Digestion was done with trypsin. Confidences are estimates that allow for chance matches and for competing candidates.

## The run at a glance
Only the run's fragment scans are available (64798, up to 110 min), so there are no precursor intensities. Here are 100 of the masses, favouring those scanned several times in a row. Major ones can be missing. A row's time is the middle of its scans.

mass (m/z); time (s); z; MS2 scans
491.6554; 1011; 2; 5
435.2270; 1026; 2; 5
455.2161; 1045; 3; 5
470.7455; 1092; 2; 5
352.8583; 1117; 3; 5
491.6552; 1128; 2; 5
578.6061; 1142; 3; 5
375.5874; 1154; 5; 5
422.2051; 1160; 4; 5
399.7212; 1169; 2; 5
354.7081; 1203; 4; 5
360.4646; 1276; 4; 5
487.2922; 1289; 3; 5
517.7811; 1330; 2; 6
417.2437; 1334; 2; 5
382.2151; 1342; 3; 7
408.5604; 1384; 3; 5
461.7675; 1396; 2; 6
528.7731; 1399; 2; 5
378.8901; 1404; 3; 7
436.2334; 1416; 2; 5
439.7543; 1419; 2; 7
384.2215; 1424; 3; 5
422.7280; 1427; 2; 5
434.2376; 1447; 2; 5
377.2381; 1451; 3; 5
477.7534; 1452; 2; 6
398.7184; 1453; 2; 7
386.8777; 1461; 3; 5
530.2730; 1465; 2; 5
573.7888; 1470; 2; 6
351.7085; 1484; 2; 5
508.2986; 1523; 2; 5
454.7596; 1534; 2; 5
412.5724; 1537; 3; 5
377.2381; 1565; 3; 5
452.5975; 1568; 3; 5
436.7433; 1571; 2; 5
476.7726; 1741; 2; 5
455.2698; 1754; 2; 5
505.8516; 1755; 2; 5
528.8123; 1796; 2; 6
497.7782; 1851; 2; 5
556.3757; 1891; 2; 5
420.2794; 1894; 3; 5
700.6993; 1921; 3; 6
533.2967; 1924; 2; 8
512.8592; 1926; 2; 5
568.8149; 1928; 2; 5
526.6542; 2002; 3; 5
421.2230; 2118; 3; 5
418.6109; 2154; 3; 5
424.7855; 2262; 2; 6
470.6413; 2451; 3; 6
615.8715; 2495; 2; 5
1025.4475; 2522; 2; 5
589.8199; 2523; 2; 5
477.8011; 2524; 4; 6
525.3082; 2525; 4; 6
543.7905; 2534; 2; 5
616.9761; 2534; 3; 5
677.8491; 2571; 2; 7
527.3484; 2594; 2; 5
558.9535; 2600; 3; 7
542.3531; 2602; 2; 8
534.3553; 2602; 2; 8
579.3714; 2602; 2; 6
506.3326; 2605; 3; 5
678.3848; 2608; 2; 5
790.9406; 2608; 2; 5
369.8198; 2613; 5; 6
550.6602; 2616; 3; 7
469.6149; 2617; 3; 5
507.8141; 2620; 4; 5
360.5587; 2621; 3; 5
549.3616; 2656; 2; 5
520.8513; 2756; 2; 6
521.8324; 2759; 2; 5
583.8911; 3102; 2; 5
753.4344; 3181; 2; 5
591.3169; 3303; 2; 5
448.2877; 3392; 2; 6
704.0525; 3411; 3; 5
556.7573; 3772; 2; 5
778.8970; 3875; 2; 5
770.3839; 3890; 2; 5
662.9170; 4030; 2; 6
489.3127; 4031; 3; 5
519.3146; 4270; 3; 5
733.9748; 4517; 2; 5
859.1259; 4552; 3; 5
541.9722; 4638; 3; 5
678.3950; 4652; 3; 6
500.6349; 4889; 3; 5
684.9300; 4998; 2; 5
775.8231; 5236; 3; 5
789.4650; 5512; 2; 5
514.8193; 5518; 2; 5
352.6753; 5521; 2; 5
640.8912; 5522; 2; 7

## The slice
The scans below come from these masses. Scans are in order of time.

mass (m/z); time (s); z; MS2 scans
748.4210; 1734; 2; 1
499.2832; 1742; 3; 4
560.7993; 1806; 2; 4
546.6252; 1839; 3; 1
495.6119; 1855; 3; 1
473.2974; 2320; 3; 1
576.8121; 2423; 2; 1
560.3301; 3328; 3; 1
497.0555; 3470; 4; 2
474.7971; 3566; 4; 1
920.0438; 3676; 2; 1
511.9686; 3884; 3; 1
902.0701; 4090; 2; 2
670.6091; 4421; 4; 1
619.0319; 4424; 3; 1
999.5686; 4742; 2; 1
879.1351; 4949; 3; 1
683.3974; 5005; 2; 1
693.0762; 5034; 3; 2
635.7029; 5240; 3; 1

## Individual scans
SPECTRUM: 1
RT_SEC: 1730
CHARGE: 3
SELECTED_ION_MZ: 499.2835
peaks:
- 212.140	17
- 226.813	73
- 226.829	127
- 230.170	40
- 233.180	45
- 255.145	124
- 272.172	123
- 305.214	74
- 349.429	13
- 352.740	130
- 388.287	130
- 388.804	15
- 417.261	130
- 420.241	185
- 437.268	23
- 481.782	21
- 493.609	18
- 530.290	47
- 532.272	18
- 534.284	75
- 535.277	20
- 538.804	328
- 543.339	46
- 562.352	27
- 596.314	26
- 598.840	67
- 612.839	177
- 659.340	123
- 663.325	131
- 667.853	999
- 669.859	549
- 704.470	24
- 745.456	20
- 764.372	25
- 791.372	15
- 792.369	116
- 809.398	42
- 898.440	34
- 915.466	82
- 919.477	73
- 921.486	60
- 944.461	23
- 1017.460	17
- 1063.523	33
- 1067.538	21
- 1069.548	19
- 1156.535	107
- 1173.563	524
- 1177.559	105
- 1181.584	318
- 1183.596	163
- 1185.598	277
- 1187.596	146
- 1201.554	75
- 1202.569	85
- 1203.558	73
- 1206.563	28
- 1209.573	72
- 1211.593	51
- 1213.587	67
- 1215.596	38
Assigned peaks:
m/z 272.172: y2
m/z 704.470: y3
m/z 352.740: y3 2+
m/z 417.261: y4 2+
m/z 481.782: y5 2+
m/z 538.804: y6 2+
m/z 420.241: b1
m/z 534.284: b2
m/z 663.325: b3
m/z 792.369: b4
m/z 612.839: b5 2+
m/z 255.145: y2-NH3
m/z 530.290: y6-NH3 2+
m/z 764.372: a4
m/z 493.609: p-NH3 3+
m/z 305.214: whole tag
Call: (+304.21)-DNEEK(+304.21)PR - 99%

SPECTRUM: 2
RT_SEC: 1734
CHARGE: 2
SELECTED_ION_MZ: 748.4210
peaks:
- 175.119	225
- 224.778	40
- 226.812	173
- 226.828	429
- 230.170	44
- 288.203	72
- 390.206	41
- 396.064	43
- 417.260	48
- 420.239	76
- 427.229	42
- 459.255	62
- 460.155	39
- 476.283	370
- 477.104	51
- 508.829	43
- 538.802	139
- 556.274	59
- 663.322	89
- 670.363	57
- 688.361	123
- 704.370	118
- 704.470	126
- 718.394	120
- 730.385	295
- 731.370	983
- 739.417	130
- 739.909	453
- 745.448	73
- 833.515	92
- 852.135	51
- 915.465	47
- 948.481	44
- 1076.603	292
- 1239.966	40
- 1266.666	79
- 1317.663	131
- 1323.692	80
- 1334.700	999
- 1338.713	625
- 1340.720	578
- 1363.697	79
Same neutral mass as scan 1, in a different charge state and at about the same time. Recurring here: that scan's b1, b3, y3, y4 2+ and y6 2+.
Assigned peaks:
m/z 175.119: y1
m/z 704.470: y3
m/z 833.515: y4
m/z 417.260: y4 2+
m/z 1076.603: y6
m/z 538.802: y6 2+
m/z 420.239: b1
m/z 663.322: b3
m/z 739.417: p-H2O 2+
m/z 739.909: p-NH3 2+
Call: (+304.21)-DNEEK(+304.21)PR - 75%

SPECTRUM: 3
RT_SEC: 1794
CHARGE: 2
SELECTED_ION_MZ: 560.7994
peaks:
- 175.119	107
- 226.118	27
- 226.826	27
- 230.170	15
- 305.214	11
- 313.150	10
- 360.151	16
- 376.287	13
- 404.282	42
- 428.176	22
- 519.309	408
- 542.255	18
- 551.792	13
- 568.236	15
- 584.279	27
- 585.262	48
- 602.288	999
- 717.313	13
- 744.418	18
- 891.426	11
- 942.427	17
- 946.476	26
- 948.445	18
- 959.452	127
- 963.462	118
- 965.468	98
Assigned peaks:
m/z 175.119: y1
m/z 602.288: y5
m/z 717.313: y6
m/z 404.282: b1
m/z 519.309: b2
m/z 744.418: b4
m/z 946.476: b6
m/z 360.151: y3-NH3
m/z 584.279: y5-H2O
m/z 585.262: y5-NH3
m/z 376.287: a1
m/z 551.792: p-H2O 2+
m/z 226.118: int PQ
m/z 313.150: int PQS
m/z 428.176: int DPQS
m/z 305.214: whole tag
Call: (+304.21)-VDPQSDR - 65%

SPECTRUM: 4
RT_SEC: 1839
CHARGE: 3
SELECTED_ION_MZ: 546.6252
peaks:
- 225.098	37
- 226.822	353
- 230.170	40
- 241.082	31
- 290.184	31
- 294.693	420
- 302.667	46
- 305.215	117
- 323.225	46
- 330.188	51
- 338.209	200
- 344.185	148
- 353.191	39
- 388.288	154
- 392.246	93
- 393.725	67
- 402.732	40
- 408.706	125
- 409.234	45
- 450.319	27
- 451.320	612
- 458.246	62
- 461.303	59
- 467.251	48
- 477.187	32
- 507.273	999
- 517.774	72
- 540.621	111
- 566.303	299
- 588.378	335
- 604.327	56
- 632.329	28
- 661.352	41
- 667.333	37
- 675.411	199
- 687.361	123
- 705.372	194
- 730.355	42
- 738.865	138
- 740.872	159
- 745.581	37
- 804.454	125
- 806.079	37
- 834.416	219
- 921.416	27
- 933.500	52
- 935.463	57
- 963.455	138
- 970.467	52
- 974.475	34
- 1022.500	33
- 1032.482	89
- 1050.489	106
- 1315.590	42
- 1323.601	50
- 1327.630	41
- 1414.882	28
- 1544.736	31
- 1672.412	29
Assigned peaks:
m/z 451.320: y1
m/z 588.378: y2
m/z 294.693: y2 2+
m/z 675.411: y3
m/z 338.209: y3 2+
m/z 804.454: y4
m/z 402.732: y4 2+
m/z 933.500: y5
m/z 467.251: y5 2+
m/z 517.774: y6 2+
m/z 566.303: y7 2+
m/z 392.246: b1
m/z 507.273: b2
m/z 604.327: b3
m/z 705.372: b4
m/z 834.416: b5
m/z 963.455: b6
m/z 1050.489: b7
m/z 393.725: y4-H2O 2+
m/z 458.246: y5-H2O 2+
m/z 687.361: b4-H2O
m/z 1032.482: b7-H2O
m/z 935.463: a6
m/z 1022.500: a7
m/z 540.621: p-H2O 3+
m/z 225.098: int SH
m/z 305.215: whole tag
Call: (+304.21)-SDPTEESHK(+304.21) - 99%

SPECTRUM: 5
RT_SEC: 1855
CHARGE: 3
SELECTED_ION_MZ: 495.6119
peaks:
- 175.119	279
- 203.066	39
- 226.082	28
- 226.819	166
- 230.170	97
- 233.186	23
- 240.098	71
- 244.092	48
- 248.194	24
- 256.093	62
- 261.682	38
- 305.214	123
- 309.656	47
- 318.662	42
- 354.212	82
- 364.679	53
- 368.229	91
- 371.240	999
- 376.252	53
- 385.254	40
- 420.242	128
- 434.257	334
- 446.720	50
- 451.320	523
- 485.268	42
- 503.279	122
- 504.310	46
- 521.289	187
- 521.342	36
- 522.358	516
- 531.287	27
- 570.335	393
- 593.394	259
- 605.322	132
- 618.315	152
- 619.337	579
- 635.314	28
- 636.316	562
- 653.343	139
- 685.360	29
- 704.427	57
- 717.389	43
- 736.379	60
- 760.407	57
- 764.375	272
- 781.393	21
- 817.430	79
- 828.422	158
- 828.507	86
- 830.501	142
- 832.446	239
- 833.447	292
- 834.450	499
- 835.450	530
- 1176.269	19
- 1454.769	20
Assigned peaks:
m/z 451.320: y1
m/z 522.358: y2
m/z 261.682: y2 2+
m/z 593.394: y3
m/z 434.257: b1
m/z 521.289: b2
m/z 636.316: b3
m/z 764.375: b4
m/z 704.427: y4-NH3
m/z 503.279: b2-H2O
m/z 736.379: a4
m/z 305.214: whole tag
Call: (+304.21)-ESDQQAAK(+304.21) - 99%

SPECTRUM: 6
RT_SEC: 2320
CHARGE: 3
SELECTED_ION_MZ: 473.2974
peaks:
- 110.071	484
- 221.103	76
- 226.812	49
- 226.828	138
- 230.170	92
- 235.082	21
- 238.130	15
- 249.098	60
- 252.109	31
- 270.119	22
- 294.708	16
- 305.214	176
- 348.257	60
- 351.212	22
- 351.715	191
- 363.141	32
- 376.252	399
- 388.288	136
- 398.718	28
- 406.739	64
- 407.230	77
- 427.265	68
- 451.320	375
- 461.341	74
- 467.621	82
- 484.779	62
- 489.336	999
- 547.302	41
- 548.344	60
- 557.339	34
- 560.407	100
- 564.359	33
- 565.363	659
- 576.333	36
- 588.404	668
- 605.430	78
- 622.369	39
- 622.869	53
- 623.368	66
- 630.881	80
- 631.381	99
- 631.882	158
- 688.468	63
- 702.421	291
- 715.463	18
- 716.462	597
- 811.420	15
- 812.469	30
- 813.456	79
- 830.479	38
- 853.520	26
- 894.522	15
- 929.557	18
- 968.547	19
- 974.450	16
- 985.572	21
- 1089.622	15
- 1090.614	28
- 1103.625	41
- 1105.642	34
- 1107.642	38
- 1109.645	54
Assigned peaks:
m/z 451.320: y1
m/z 565.363: y2
m/z 702.421: y3
m/z 351.715: y3 2+
m/z 830.479: y4
m/z 929.557: y5
m/z 376.252: b1
m/z 489.336: b2
m/z 588.404: b3
m/z 716.462: b4
m/z 853.520: b5
m/z 427.265: b5 2+
m/z 812.469: y4-H2O
m/z 813.456: y4-NH3
m/z 407.230: y4-NH3 2+
m/z 348.257: a1
m/z 461.341: a2
m/z 560.407: a3
m/z 688.468: a4
m/z 467.621: p-NH3 3+
m/z 252.109: int HN
m/z 110.071: immonium H
m/z 305.214: whole tag
Call: (+304.21)-ALVQHNK(+304.21) - 99%

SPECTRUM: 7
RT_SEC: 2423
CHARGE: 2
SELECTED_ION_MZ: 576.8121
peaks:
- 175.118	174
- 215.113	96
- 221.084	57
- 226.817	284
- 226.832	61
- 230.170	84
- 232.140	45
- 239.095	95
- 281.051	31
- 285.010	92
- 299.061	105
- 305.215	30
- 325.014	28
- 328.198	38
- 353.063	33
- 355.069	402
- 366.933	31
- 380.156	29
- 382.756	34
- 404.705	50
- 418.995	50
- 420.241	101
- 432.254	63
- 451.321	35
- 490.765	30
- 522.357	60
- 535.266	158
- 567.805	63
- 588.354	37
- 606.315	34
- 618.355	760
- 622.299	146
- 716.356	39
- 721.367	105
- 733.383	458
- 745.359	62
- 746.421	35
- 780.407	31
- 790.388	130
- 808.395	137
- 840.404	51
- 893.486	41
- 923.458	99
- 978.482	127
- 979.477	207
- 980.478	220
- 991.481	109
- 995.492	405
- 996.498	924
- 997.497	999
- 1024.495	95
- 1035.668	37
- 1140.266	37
Assigned peaks:
m/z 175.118: y1
m/z 232.140: y2
m/z 432.254: y4
m/z 618.355: y6
m/z 733.383: y7
m/z 420.241: b1
m/z 535.266: b2
m/z 622.299: b3
m/z 721.367: b4
m/z 808.395: b5
m/z 215.113: y2-NH3
m/z 328.198: y3-NH3
m/z 716.356: y7-NH3
m/z 790.388: b5-H2O
m/z 780.407: a5
m/z 567.805: p-H2O 2+
m/z 305.215: whole tag
Call: (+304.21)-DDSVSLGR - 99%

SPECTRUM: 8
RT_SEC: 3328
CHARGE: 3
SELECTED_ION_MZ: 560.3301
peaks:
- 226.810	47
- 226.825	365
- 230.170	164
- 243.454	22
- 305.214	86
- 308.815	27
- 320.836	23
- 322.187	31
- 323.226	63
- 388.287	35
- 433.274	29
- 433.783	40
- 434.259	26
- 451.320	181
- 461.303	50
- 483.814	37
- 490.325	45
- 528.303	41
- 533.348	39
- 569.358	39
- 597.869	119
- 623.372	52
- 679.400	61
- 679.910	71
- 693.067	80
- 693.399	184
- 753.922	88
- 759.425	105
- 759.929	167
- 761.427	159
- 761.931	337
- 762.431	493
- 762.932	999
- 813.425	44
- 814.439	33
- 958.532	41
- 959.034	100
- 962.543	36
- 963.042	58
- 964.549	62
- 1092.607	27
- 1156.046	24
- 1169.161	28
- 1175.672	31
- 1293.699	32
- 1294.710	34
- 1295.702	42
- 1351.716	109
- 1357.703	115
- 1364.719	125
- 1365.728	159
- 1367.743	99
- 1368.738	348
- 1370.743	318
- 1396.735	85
Assigned peaks:
m/z 322.187: y2
m/z 813.425: y7
m/z 623.372: y8 2+
m/z 434.259: b1
m/z 433.783: b2 2+
m/z 490.325: b3 2+
m/z 569.358: b5 2+
m/z 597.869: b6 2+
m/z 679.400: b7 2+
m/z 305.214: whole tag
Call: (+304.21)-EK(+304.21)ISAGYFR - 90%

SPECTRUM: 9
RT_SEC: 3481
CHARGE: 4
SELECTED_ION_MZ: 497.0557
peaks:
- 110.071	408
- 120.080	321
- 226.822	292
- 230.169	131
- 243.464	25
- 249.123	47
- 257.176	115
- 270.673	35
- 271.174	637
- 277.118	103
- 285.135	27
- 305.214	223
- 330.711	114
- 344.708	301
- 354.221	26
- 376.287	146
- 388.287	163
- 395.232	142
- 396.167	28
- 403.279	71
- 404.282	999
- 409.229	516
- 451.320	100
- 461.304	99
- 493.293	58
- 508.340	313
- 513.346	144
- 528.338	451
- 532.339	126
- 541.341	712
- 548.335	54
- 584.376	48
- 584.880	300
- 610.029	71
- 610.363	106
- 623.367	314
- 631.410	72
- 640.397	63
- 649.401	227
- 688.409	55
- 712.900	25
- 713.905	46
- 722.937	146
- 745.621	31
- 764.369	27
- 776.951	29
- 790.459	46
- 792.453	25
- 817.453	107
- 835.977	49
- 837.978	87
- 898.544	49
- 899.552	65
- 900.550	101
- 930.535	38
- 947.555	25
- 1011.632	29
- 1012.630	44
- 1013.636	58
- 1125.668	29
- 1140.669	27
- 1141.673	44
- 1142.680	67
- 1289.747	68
Assigned peaks:
m/z 451.320: y1
m/z 508.340: y2
m/z 623.367: y3
m/z 528.338: y4 2+
m/z 584.880: y5 2+
m/z 649.401: y6 2+
m/z 722.937: y7 2+
m/z 404.282: b1
m/z 541.341: b2
m/z 271.174: b2 2+
m/z 688.409: b3
m/z 344.708: b3 2+
m/z 817.453: b4
m/z 409.229: b4 2+
m/z 930.535: b5
m/z 493.293: b7 3+
m/z 640.397: y6-H2O 2+
m/z 376.287: a1
m/z 513.346: a2
m/z 249.123: int FE-CO
m/z 277.118: int FE
m/z 285.135: int HF
m/z 548.335: int K(+304.21)D
m/z 790.459: int EIK(+304.21)D
m/z 110.071: immonium H
m/z 120.080: immonium F
m/z 305.214: whole tag
Call: (+304.21)-VHFEIK(+304.21)DGK(+304.21) - 99%

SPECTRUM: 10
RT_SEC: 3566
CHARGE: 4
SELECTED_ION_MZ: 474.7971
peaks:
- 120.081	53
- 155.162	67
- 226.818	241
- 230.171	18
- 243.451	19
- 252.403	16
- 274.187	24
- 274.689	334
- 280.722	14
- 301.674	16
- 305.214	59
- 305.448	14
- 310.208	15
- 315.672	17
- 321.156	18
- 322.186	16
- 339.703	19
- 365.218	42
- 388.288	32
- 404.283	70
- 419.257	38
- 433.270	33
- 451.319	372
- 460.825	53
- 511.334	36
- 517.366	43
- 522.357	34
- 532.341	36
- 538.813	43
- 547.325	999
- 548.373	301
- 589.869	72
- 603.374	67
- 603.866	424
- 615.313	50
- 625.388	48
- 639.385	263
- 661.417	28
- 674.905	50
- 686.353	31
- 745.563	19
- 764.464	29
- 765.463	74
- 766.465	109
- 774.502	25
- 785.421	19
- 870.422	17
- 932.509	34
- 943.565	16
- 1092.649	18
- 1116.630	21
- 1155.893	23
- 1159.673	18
Assigned peaks:
m/z 451.319: y1
m/z 548.373: y2
m/z 274.689: y2 2+
m/z 310.208: y3 2+
m/z 433.270: b5 2+
m/z 547.325: b7 2+
m/z 365.218: b7 3+
m/z 603.866: b8 2+
m/z 639.385: b9 2+
m/z 674.905: b10 2+
m/z 339.703: b3-NH3 2+
m/z 538.813: b7-NH3 2+
m/z 305.214: whole tag
Call: (+304.21)-RPHLGIDLAAPK(+304.21) - 90%

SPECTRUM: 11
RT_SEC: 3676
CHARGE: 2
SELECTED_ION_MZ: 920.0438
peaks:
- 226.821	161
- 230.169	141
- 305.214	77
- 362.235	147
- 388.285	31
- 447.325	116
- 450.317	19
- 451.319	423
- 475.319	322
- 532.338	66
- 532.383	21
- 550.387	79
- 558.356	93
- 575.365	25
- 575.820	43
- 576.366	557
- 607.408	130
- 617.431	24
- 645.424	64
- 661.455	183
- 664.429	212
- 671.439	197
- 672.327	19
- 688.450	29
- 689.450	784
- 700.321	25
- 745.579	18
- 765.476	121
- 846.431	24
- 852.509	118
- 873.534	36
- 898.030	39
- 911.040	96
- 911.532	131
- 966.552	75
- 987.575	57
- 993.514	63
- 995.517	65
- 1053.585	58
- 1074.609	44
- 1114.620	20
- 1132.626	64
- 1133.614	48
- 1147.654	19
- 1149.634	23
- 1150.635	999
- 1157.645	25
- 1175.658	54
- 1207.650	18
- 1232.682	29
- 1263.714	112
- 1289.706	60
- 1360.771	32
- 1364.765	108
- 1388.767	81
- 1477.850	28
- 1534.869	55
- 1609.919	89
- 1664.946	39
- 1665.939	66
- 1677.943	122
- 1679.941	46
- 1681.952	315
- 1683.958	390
Assigned peaks:
m/z 451.319: y1
m/z 550.387: y2
m/z 607.408: y3
m/z 664.429: y4
m/z 765.476: y5
m/z 852.509: y6
m/z 966.552: y7
m/z 1053.585: y8
m/z 1150.635: y9
m/z 575.820: y9 2+
m/z 1263.714: y10
m/z 1364.765: y11
m/z 1477.850: y12
m/z 362.235: b1
m/z 475.319: b2
m/z 576.366: b3
m/z 689.450: b4
m/z 873.534: b6
m/z 987.575: b7
m/z 1074.609: b8
m/z 1175.658: b9
m/z 1232.682: b10
m/z 1289.706: b11
m/z 1388.767: b12
m/z 1132.626: y9-H2O
m/z 1133.614: y9-NH3
m/z 558.356: b3-H2O
m/z 671.439: b4-H2O
m/z 1157.645: b9-H2O
m/z 447.325: a2
m/z 661.455: a4
m/z 1147.654: a9
m/z 1360.771: a12
m/z 911.040: p-H2O 2+
m/z 911.532: p-NH3 2+
m/z 305.214: whole tag
Call: (+304.21)-GITLPSNSTGGVK(+304.21) - 99%

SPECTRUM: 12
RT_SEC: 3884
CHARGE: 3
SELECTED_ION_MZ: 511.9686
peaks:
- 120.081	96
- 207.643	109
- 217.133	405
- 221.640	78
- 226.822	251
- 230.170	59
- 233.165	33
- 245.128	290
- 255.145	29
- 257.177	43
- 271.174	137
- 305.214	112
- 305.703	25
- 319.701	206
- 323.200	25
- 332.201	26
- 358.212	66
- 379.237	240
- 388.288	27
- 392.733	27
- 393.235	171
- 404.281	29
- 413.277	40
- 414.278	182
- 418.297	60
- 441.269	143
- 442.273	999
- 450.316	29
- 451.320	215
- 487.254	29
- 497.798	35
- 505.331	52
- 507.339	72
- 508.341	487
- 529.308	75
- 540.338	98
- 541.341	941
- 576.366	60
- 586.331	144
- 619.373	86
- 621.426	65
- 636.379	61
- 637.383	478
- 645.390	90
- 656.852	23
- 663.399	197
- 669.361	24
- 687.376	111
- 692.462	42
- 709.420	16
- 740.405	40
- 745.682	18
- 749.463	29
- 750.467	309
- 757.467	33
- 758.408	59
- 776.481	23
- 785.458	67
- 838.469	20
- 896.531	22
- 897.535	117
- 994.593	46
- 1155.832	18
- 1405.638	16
Assigned peaks:
m/z 529.308: y5
m/z 586.331: y6
m/z 687.376: y7
m/z 758.408: y8
m/z 418.297: b1
m/z 505.331: b2
m/z 576.366: b3
m/z 663.399: b4
m/z 776.481: b5
m/z 255.145: y2-NH3
m/z 669.361: y7-H2O
m/z 740.405: y8-H2O
m/z 645.390: b4-H2O
m/z 305.214: whole tag
Call: (+304.21)-LSASLATGGLSPR - 90%
Looks chimeric with: (+304.21)-HVPFLEGK(+304.21), charge 3, m/z 512.31; its peaks: y1 451.320, y2 508.341, b2 541.341, y3 637.383, y4 750.467, b4 785.458, y5 897.535, y6 994.593

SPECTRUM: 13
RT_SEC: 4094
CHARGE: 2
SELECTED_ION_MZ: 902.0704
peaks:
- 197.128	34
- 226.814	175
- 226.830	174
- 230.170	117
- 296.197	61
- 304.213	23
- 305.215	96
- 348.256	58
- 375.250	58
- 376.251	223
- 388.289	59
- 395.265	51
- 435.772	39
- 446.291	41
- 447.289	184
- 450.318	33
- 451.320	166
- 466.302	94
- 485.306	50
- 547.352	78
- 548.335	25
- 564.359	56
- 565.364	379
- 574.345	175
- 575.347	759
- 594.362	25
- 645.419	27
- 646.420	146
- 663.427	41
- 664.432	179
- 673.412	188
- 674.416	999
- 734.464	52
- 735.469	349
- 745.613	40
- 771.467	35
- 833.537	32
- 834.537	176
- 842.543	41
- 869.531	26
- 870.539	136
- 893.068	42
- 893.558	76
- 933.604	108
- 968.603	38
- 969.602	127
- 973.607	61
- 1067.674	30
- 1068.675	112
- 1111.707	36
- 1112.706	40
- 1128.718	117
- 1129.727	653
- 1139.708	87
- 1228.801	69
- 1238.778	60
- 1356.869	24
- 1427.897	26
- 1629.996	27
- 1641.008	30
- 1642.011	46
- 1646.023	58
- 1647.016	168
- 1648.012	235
Assigned peaks:
m/z 451.320: y1
m/z 565.364: y2
m/z 664.432: y3
m/z 735.469: y4
m/z 834.537: y5
m/z 933.604: y6
m/z 1129.727: y8
m/z 1228.801: y9
m/z 1427.897: y11
m/z 376.251: b1
m/z 447.289: b2
m/z 575.347: b3
m/z 674.416: b4
m/z 771.467: b5
m/z 870.539: b6
m/z 969.602: b7
m/z 1068.675: b8
m/z 1139.708: b9
m/z 1238.778: b10
m/z 548.335: y2-NH3
m/z 646.420: y3-H2O
m/z 1112.706: y8-NH3
m/z 348.256: a1
m/z 547.352: a3
m/z 842.543: a6
m/z 893.068: p-H2O 2+
m/z 893.558: p-NH3 2+
m/z 197.128: int VP
m/z 296.197: int VPV
m/z 395.265: int VPVV
m/z 466.302: int PVVVA
m/z 305.215: whole tag
Call: (+304.21)-AAQVPVVVAVNK(+304.21) - 99%

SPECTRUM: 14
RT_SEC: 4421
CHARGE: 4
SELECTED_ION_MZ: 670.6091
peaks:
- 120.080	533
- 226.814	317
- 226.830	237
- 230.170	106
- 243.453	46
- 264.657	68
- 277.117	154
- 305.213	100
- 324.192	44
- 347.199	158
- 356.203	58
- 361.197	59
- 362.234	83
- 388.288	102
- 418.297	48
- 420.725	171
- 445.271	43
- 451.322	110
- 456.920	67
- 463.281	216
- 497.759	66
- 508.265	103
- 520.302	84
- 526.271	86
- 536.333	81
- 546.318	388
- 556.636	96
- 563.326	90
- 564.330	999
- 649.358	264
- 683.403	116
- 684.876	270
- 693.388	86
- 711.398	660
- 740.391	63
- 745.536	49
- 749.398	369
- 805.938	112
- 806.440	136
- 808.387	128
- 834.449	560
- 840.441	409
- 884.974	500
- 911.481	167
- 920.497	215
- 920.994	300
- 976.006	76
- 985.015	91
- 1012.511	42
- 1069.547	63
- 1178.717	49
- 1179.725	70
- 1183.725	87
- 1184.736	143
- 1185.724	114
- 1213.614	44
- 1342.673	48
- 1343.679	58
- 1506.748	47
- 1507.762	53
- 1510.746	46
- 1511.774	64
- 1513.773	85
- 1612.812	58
Assigned peaks:
m/z 361.197: y2
m/z 508.265: y3
m/z 808.387: y5
m/z 649.358: y7 2+
m/z 684.876: y8 2+
m/z 456.920: y8 3+
m/z 749.398: y9 2+
m/z 805.938: y10 2+
m/z 834.449: y11 2+
m/z 556.636: y11 3+
m/z 884.974: y12 2+
m/z 920.497: y13 2+
m/z 985.015: y14 2+
m/z 362.234: b1
m/z 463.281: b2
m/z 564.330: b3
m/z 711.398: b4
m/z 840.441: b5
m/z 911.481: b6
m/z 1069.547: b8
m/z 740.391: y9-H2O 2+
m/z 976.006: y14-H2O 2+
m/z 445.271: b2-H2O
m/z 546.318: b3-H2O
m/z 693.388: b4-H2O
m/z 536.333: a3
m/z 683.403: a4
m/z 277.117: int FE
m/z 120.080: immonium F
m/z 305.213: whole tag
m/z 806.440: y10 2+ isotope
m/z 920.994: y13 2+ isotope
Call: (+304.21)-GTTFEATGLEAGK(+304.21)HYFWR - 99%

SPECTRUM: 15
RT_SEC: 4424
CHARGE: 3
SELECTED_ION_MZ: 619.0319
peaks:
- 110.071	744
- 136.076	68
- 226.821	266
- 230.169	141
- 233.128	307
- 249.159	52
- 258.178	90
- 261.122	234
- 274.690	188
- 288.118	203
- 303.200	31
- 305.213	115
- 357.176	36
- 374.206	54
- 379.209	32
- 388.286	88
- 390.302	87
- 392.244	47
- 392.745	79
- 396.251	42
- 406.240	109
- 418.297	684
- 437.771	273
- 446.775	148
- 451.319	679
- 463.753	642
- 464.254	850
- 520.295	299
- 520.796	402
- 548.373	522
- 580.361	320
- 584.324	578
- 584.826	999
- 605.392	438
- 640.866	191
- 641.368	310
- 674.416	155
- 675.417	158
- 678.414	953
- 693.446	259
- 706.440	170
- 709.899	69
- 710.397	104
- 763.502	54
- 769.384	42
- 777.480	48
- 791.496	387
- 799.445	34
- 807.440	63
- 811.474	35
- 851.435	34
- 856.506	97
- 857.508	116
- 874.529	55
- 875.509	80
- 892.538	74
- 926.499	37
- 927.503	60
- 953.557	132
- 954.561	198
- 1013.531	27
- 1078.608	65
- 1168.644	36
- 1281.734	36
Assigned peaks:
m/z 451.319: y1
m/z 548.373: y2
m/z 274.690: y2 2+
m/z 605.392: y3
m/z 303.200: y3 2+
m/z 706.440: y4
m/z 777.480: y5
m/z 418.297: b1
m/z 678.414: b3
m/z 791.496: b4
m/z 892.538: b5
m/z 1078.608: b7
m/z 710.397: y11-H2O 2+
m/z 874.529: b5-H2O
m/z 390.302: a1
m/z 763.502: a4
m/z 288.118: int TAD
m/z 374.206: int PYI
m/z 136.076: immonium Y
m/z 305.213: whole tag
Call: (+304.21)-LPYITADATGPK(+304.21) - 99%

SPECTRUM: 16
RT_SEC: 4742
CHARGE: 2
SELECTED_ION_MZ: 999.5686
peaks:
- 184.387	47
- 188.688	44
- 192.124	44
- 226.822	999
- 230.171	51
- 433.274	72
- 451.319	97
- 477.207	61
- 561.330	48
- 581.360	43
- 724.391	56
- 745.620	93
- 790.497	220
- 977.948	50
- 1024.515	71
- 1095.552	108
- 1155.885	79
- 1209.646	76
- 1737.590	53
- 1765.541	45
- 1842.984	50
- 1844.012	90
Assigned peaks:
m/z 451.319: y1
m/z 790.497: y4
m/z 433.274: b1
m/z 561.330: b2
m/z 724.391: b3
m/z 1024.515: b5
m/z 1095.552: b6
Call: (+304.21)-QQYWNALPLEK(+304.21) - 99%

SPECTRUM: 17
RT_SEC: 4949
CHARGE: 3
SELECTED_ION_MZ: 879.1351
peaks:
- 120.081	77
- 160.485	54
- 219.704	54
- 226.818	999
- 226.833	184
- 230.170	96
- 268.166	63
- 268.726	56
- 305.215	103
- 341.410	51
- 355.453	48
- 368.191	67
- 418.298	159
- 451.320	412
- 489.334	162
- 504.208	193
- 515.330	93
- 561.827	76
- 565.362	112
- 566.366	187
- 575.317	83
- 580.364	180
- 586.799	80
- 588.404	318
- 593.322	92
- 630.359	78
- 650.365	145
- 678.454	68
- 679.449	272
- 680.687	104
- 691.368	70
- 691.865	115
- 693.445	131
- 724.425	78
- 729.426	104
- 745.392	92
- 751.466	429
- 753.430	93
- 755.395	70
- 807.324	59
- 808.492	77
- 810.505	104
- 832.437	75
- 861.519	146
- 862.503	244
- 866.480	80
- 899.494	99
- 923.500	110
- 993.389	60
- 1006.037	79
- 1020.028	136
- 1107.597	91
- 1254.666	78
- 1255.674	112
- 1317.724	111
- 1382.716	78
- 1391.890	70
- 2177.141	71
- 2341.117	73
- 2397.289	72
Assigned peaks:
m/z 515.330: y4
m/z 630.359: y5
m/z 729.426: y6
m/z 866.480: y7
m/z 923.500: y8
m/z 691.368: y12 2+
m/z 418.298: b1
m/z 489.334: b2
m/z 588.404: b3
m/z 751.466: b4
m/z 1254.666: b9
m/z 1317.724: y12-CH4SO
m/z 2397.289: b20-CH4SO
m/z 504.208: int PGSFD
m/z 120.081: immonium F
m/z 305.215: whole tag
m/z 691.865: y12 2+ isotope
m/z 1255.674: b9 isotope
Call: (+304.21)-IAVYPGSFDPITM(+15.99)GHVDIINR - 98%

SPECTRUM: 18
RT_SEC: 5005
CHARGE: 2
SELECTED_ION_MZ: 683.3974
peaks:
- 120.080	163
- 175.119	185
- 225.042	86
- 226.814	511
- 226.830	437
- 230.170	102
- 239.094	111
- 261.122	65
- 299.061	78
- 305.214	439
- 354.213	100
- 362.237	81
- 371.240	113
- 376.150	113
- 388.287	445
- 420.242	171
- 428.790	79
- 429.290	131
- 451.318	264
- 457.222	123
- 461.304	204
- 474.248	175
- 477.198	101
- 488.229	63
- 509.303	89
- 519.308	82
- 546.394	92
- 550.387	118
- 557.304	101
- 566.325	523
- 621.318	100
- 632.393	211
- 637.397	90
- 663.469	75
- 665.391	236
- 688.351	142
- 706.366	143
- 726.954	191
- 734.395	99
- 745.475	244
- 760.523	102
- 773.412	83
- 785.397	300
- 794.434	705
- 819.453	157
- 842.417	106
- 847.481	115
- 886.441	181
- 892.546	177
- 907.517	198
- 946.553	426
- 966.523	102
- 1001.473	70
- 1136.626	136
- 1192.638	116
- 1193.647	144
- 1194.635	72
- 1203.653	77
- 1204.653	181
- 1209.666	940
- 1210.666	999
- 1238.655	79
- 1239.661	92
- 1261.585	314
Assigned peaks:
m/z 175.119: y1
m/z 474.248: y4
m/z 621.318: y5
m/z 734.395: y6
m/z 847.481: y7
m/z 946.553: y8
m/z 420.242: b1
m/z 519.308: b2
m/z 632.393: b3
m/z 745.475: b4
m/z 892.546: b5
m/z 457.222: y4-NH3
m/z 120.080: immonium F
m/z 305.214: whole tag
Call: (+304.21)-DVILFPAMR - 99%

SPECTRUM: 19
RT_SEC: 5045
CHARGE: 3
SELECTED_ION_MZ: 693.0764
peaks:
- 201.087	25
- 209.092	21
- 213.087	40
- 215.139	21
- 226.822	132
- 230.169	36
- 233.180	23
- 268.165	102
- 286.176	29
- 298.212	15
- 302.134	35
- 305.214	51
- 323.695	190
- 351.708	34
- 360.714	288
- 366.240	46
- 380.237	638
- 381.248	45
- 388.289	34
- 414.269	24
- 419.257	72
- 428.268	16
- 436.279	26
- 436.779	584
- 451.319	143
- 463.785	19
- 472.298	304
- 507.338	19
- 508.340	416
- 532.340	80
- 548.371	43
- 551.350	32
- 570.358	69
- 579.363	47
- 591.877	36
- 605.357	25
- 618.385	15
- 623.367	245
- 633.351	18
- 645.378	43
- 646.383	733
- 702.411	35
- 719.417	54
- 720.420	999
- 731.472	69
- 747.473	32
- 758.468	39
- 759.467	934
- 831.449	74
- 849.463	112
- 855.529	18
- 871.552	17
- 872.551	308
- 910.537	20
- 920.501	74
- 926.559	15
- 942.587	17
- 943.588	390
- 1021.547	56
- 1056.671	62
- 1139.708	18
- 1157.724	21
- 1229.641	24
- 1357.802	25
Assigned peaks:
m/z 451.319: y1
m/z 508.340: y2
m/z 623.367: y3
m/z 720.420: y4
m/z 360.714: y4 2+
m/z 849.463: y5
m/z 920.501: y6
m/z 1021.547: y7
m/z 419.257: b1
m/z 532.340: b2
m/z 646.383: b3
m/z 759.467: b4
m/z 872.551: b5
m/z 943.588: b6
m/z 1056.671: b7
m/z 1157.724: b8
m/z 1357.802: b10
m/z 605.357: y3-H2O
m/z 702.411: y4-H2O
m/z 831.449: y5-H2O
m/z 855.529: b5-NH3
m/z 926.559: b6-NH3
m/z 1139.708: b8-H2O
m/z 618.385: a3
m/z 731.472: a4
m/z 201.087: int AE
m/z 213.087: int PN(+0.98)
m/z 215.139: int LT
m/z 268.165: int ALT-H2O
m/z 286.176: int ALT
m/z 298.212: int ILA
m/z 302.134: int TAE
m/z 305.214: whole tag
Call: (+304.21)-NLNILALTAEPN(+0.98)GK(+304.21) - 99%

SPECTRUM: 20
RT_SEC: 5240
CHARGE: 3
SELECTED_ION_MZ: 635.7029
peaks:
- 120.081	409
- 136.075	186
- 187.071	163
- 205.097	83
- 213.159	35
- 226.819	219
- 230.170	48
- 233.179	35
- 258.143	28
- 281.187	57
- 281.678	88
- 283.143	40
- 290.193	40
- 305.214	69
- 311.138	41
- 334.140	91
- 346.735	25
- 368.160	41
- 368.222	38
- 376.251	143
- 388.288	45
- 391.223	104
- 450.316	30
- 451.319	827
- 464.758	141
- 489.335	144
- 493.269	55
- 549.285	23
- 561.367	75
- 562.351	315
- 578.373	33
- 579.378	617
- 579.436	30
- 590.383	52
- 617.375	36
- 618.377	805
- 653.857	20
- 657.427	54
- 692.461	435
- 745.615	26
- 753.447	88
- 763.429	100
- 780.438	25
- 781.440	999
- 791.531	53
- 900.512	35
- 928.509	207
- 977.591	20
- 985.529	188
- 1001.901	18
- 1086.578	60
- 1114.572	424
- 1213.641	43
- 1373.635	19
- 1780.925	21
Assigned peaks:
m/z 451.319: y1
m/z 579.378: y2
m/z 290.193: y2 2+
m/z 692.461: y3
m/z 346.735: y3 2+
m/z 791.531: y4
m/z 977.591: y6
m/z 376.251: b1
m/z 489.335: b2
m/z 618.377: b3
m/z 781.440: b4
m/z 928.509: b5
m/z 985.529: b6
m/z 1114.572: b7
m/z 1213.641: b8
m/z 561.367: y2-H2O
m/z 562.351: y2-NH3
m/z 281.678: y2-NH3 2+
m/z 763.429: b4-H2O
m/z 590.383: a3
m/z 753.447: a4
m/z 900.512: a5
m/z 1086.578: a7
m/z 187.071: int GE
m/z 205.097: int FG
m/z 213.159: int VL
m/z 283.143: int YF-CO
m/z 311.138: int YF
m/z 334.140: int FGE
m/z 368.160: int YFG
m/z 120.081: immonium F
m/z 136.075: immonium Y
m/z 305.214: whole tag
Call: (+304.21)-ALEYFGEVLQK(+304.21) - 99%

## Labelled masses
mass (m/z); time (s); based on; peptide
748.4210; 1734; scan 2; (+304.21)-DNEEK(+304.21)PR (uncertain)
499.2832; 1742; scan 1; (+304.21)-DNEEK(+304.21)PR
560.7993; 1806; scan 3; (+304.21)-VDPQSDR (uncertain)
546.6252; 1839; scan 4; (+304.21)-SDPTEESHK(+304.21)
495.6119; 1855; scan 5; (+304.21)-ESDQQAAK(+304.21)
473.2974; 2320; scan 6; (+304.21)-ALVQHNK(+304.21)
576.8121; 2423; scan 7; (+304.21)-DDSVSLGR
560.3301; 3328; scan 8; (+304.21)-EK(+304.21)ISAGYFR
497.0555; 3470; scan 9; (+304.21)-VHFEIK(+304.21)DGK(+304.21)
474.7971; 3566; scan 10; (+304.21)-RPHLGIDLAAPK(+304.21)
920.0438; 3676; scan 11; (+304.21)-GITLPSNSTGGVK(+304.21)
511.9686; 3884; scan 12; (+304.21)-LSASLATGGLSPR
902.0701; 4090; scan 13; (+304.21)-AAQVPVVVAVNK(+304.21)
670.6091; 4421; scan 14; (+304.21)-GTTFEATGLEAGK(+304.21)HYFWR
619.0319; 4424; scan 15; (+304.21)-LPYITADATGPK(+304.21)
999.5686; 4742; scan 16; (+304.21)-QQYWNALPLEK(+304.21)
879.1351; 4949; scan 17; (+304.21)-IAVYPGSFDPITM(+15.99)GHVDIINR
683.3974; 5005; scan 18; (+304.21)-DVILFPAMR
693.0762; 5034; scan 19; (+304.21)-NLNILALTAEPN(+0.98)GK(+304.21)
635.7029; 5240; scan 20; (+304.21)-ALEYFGEVLQK(+304.21)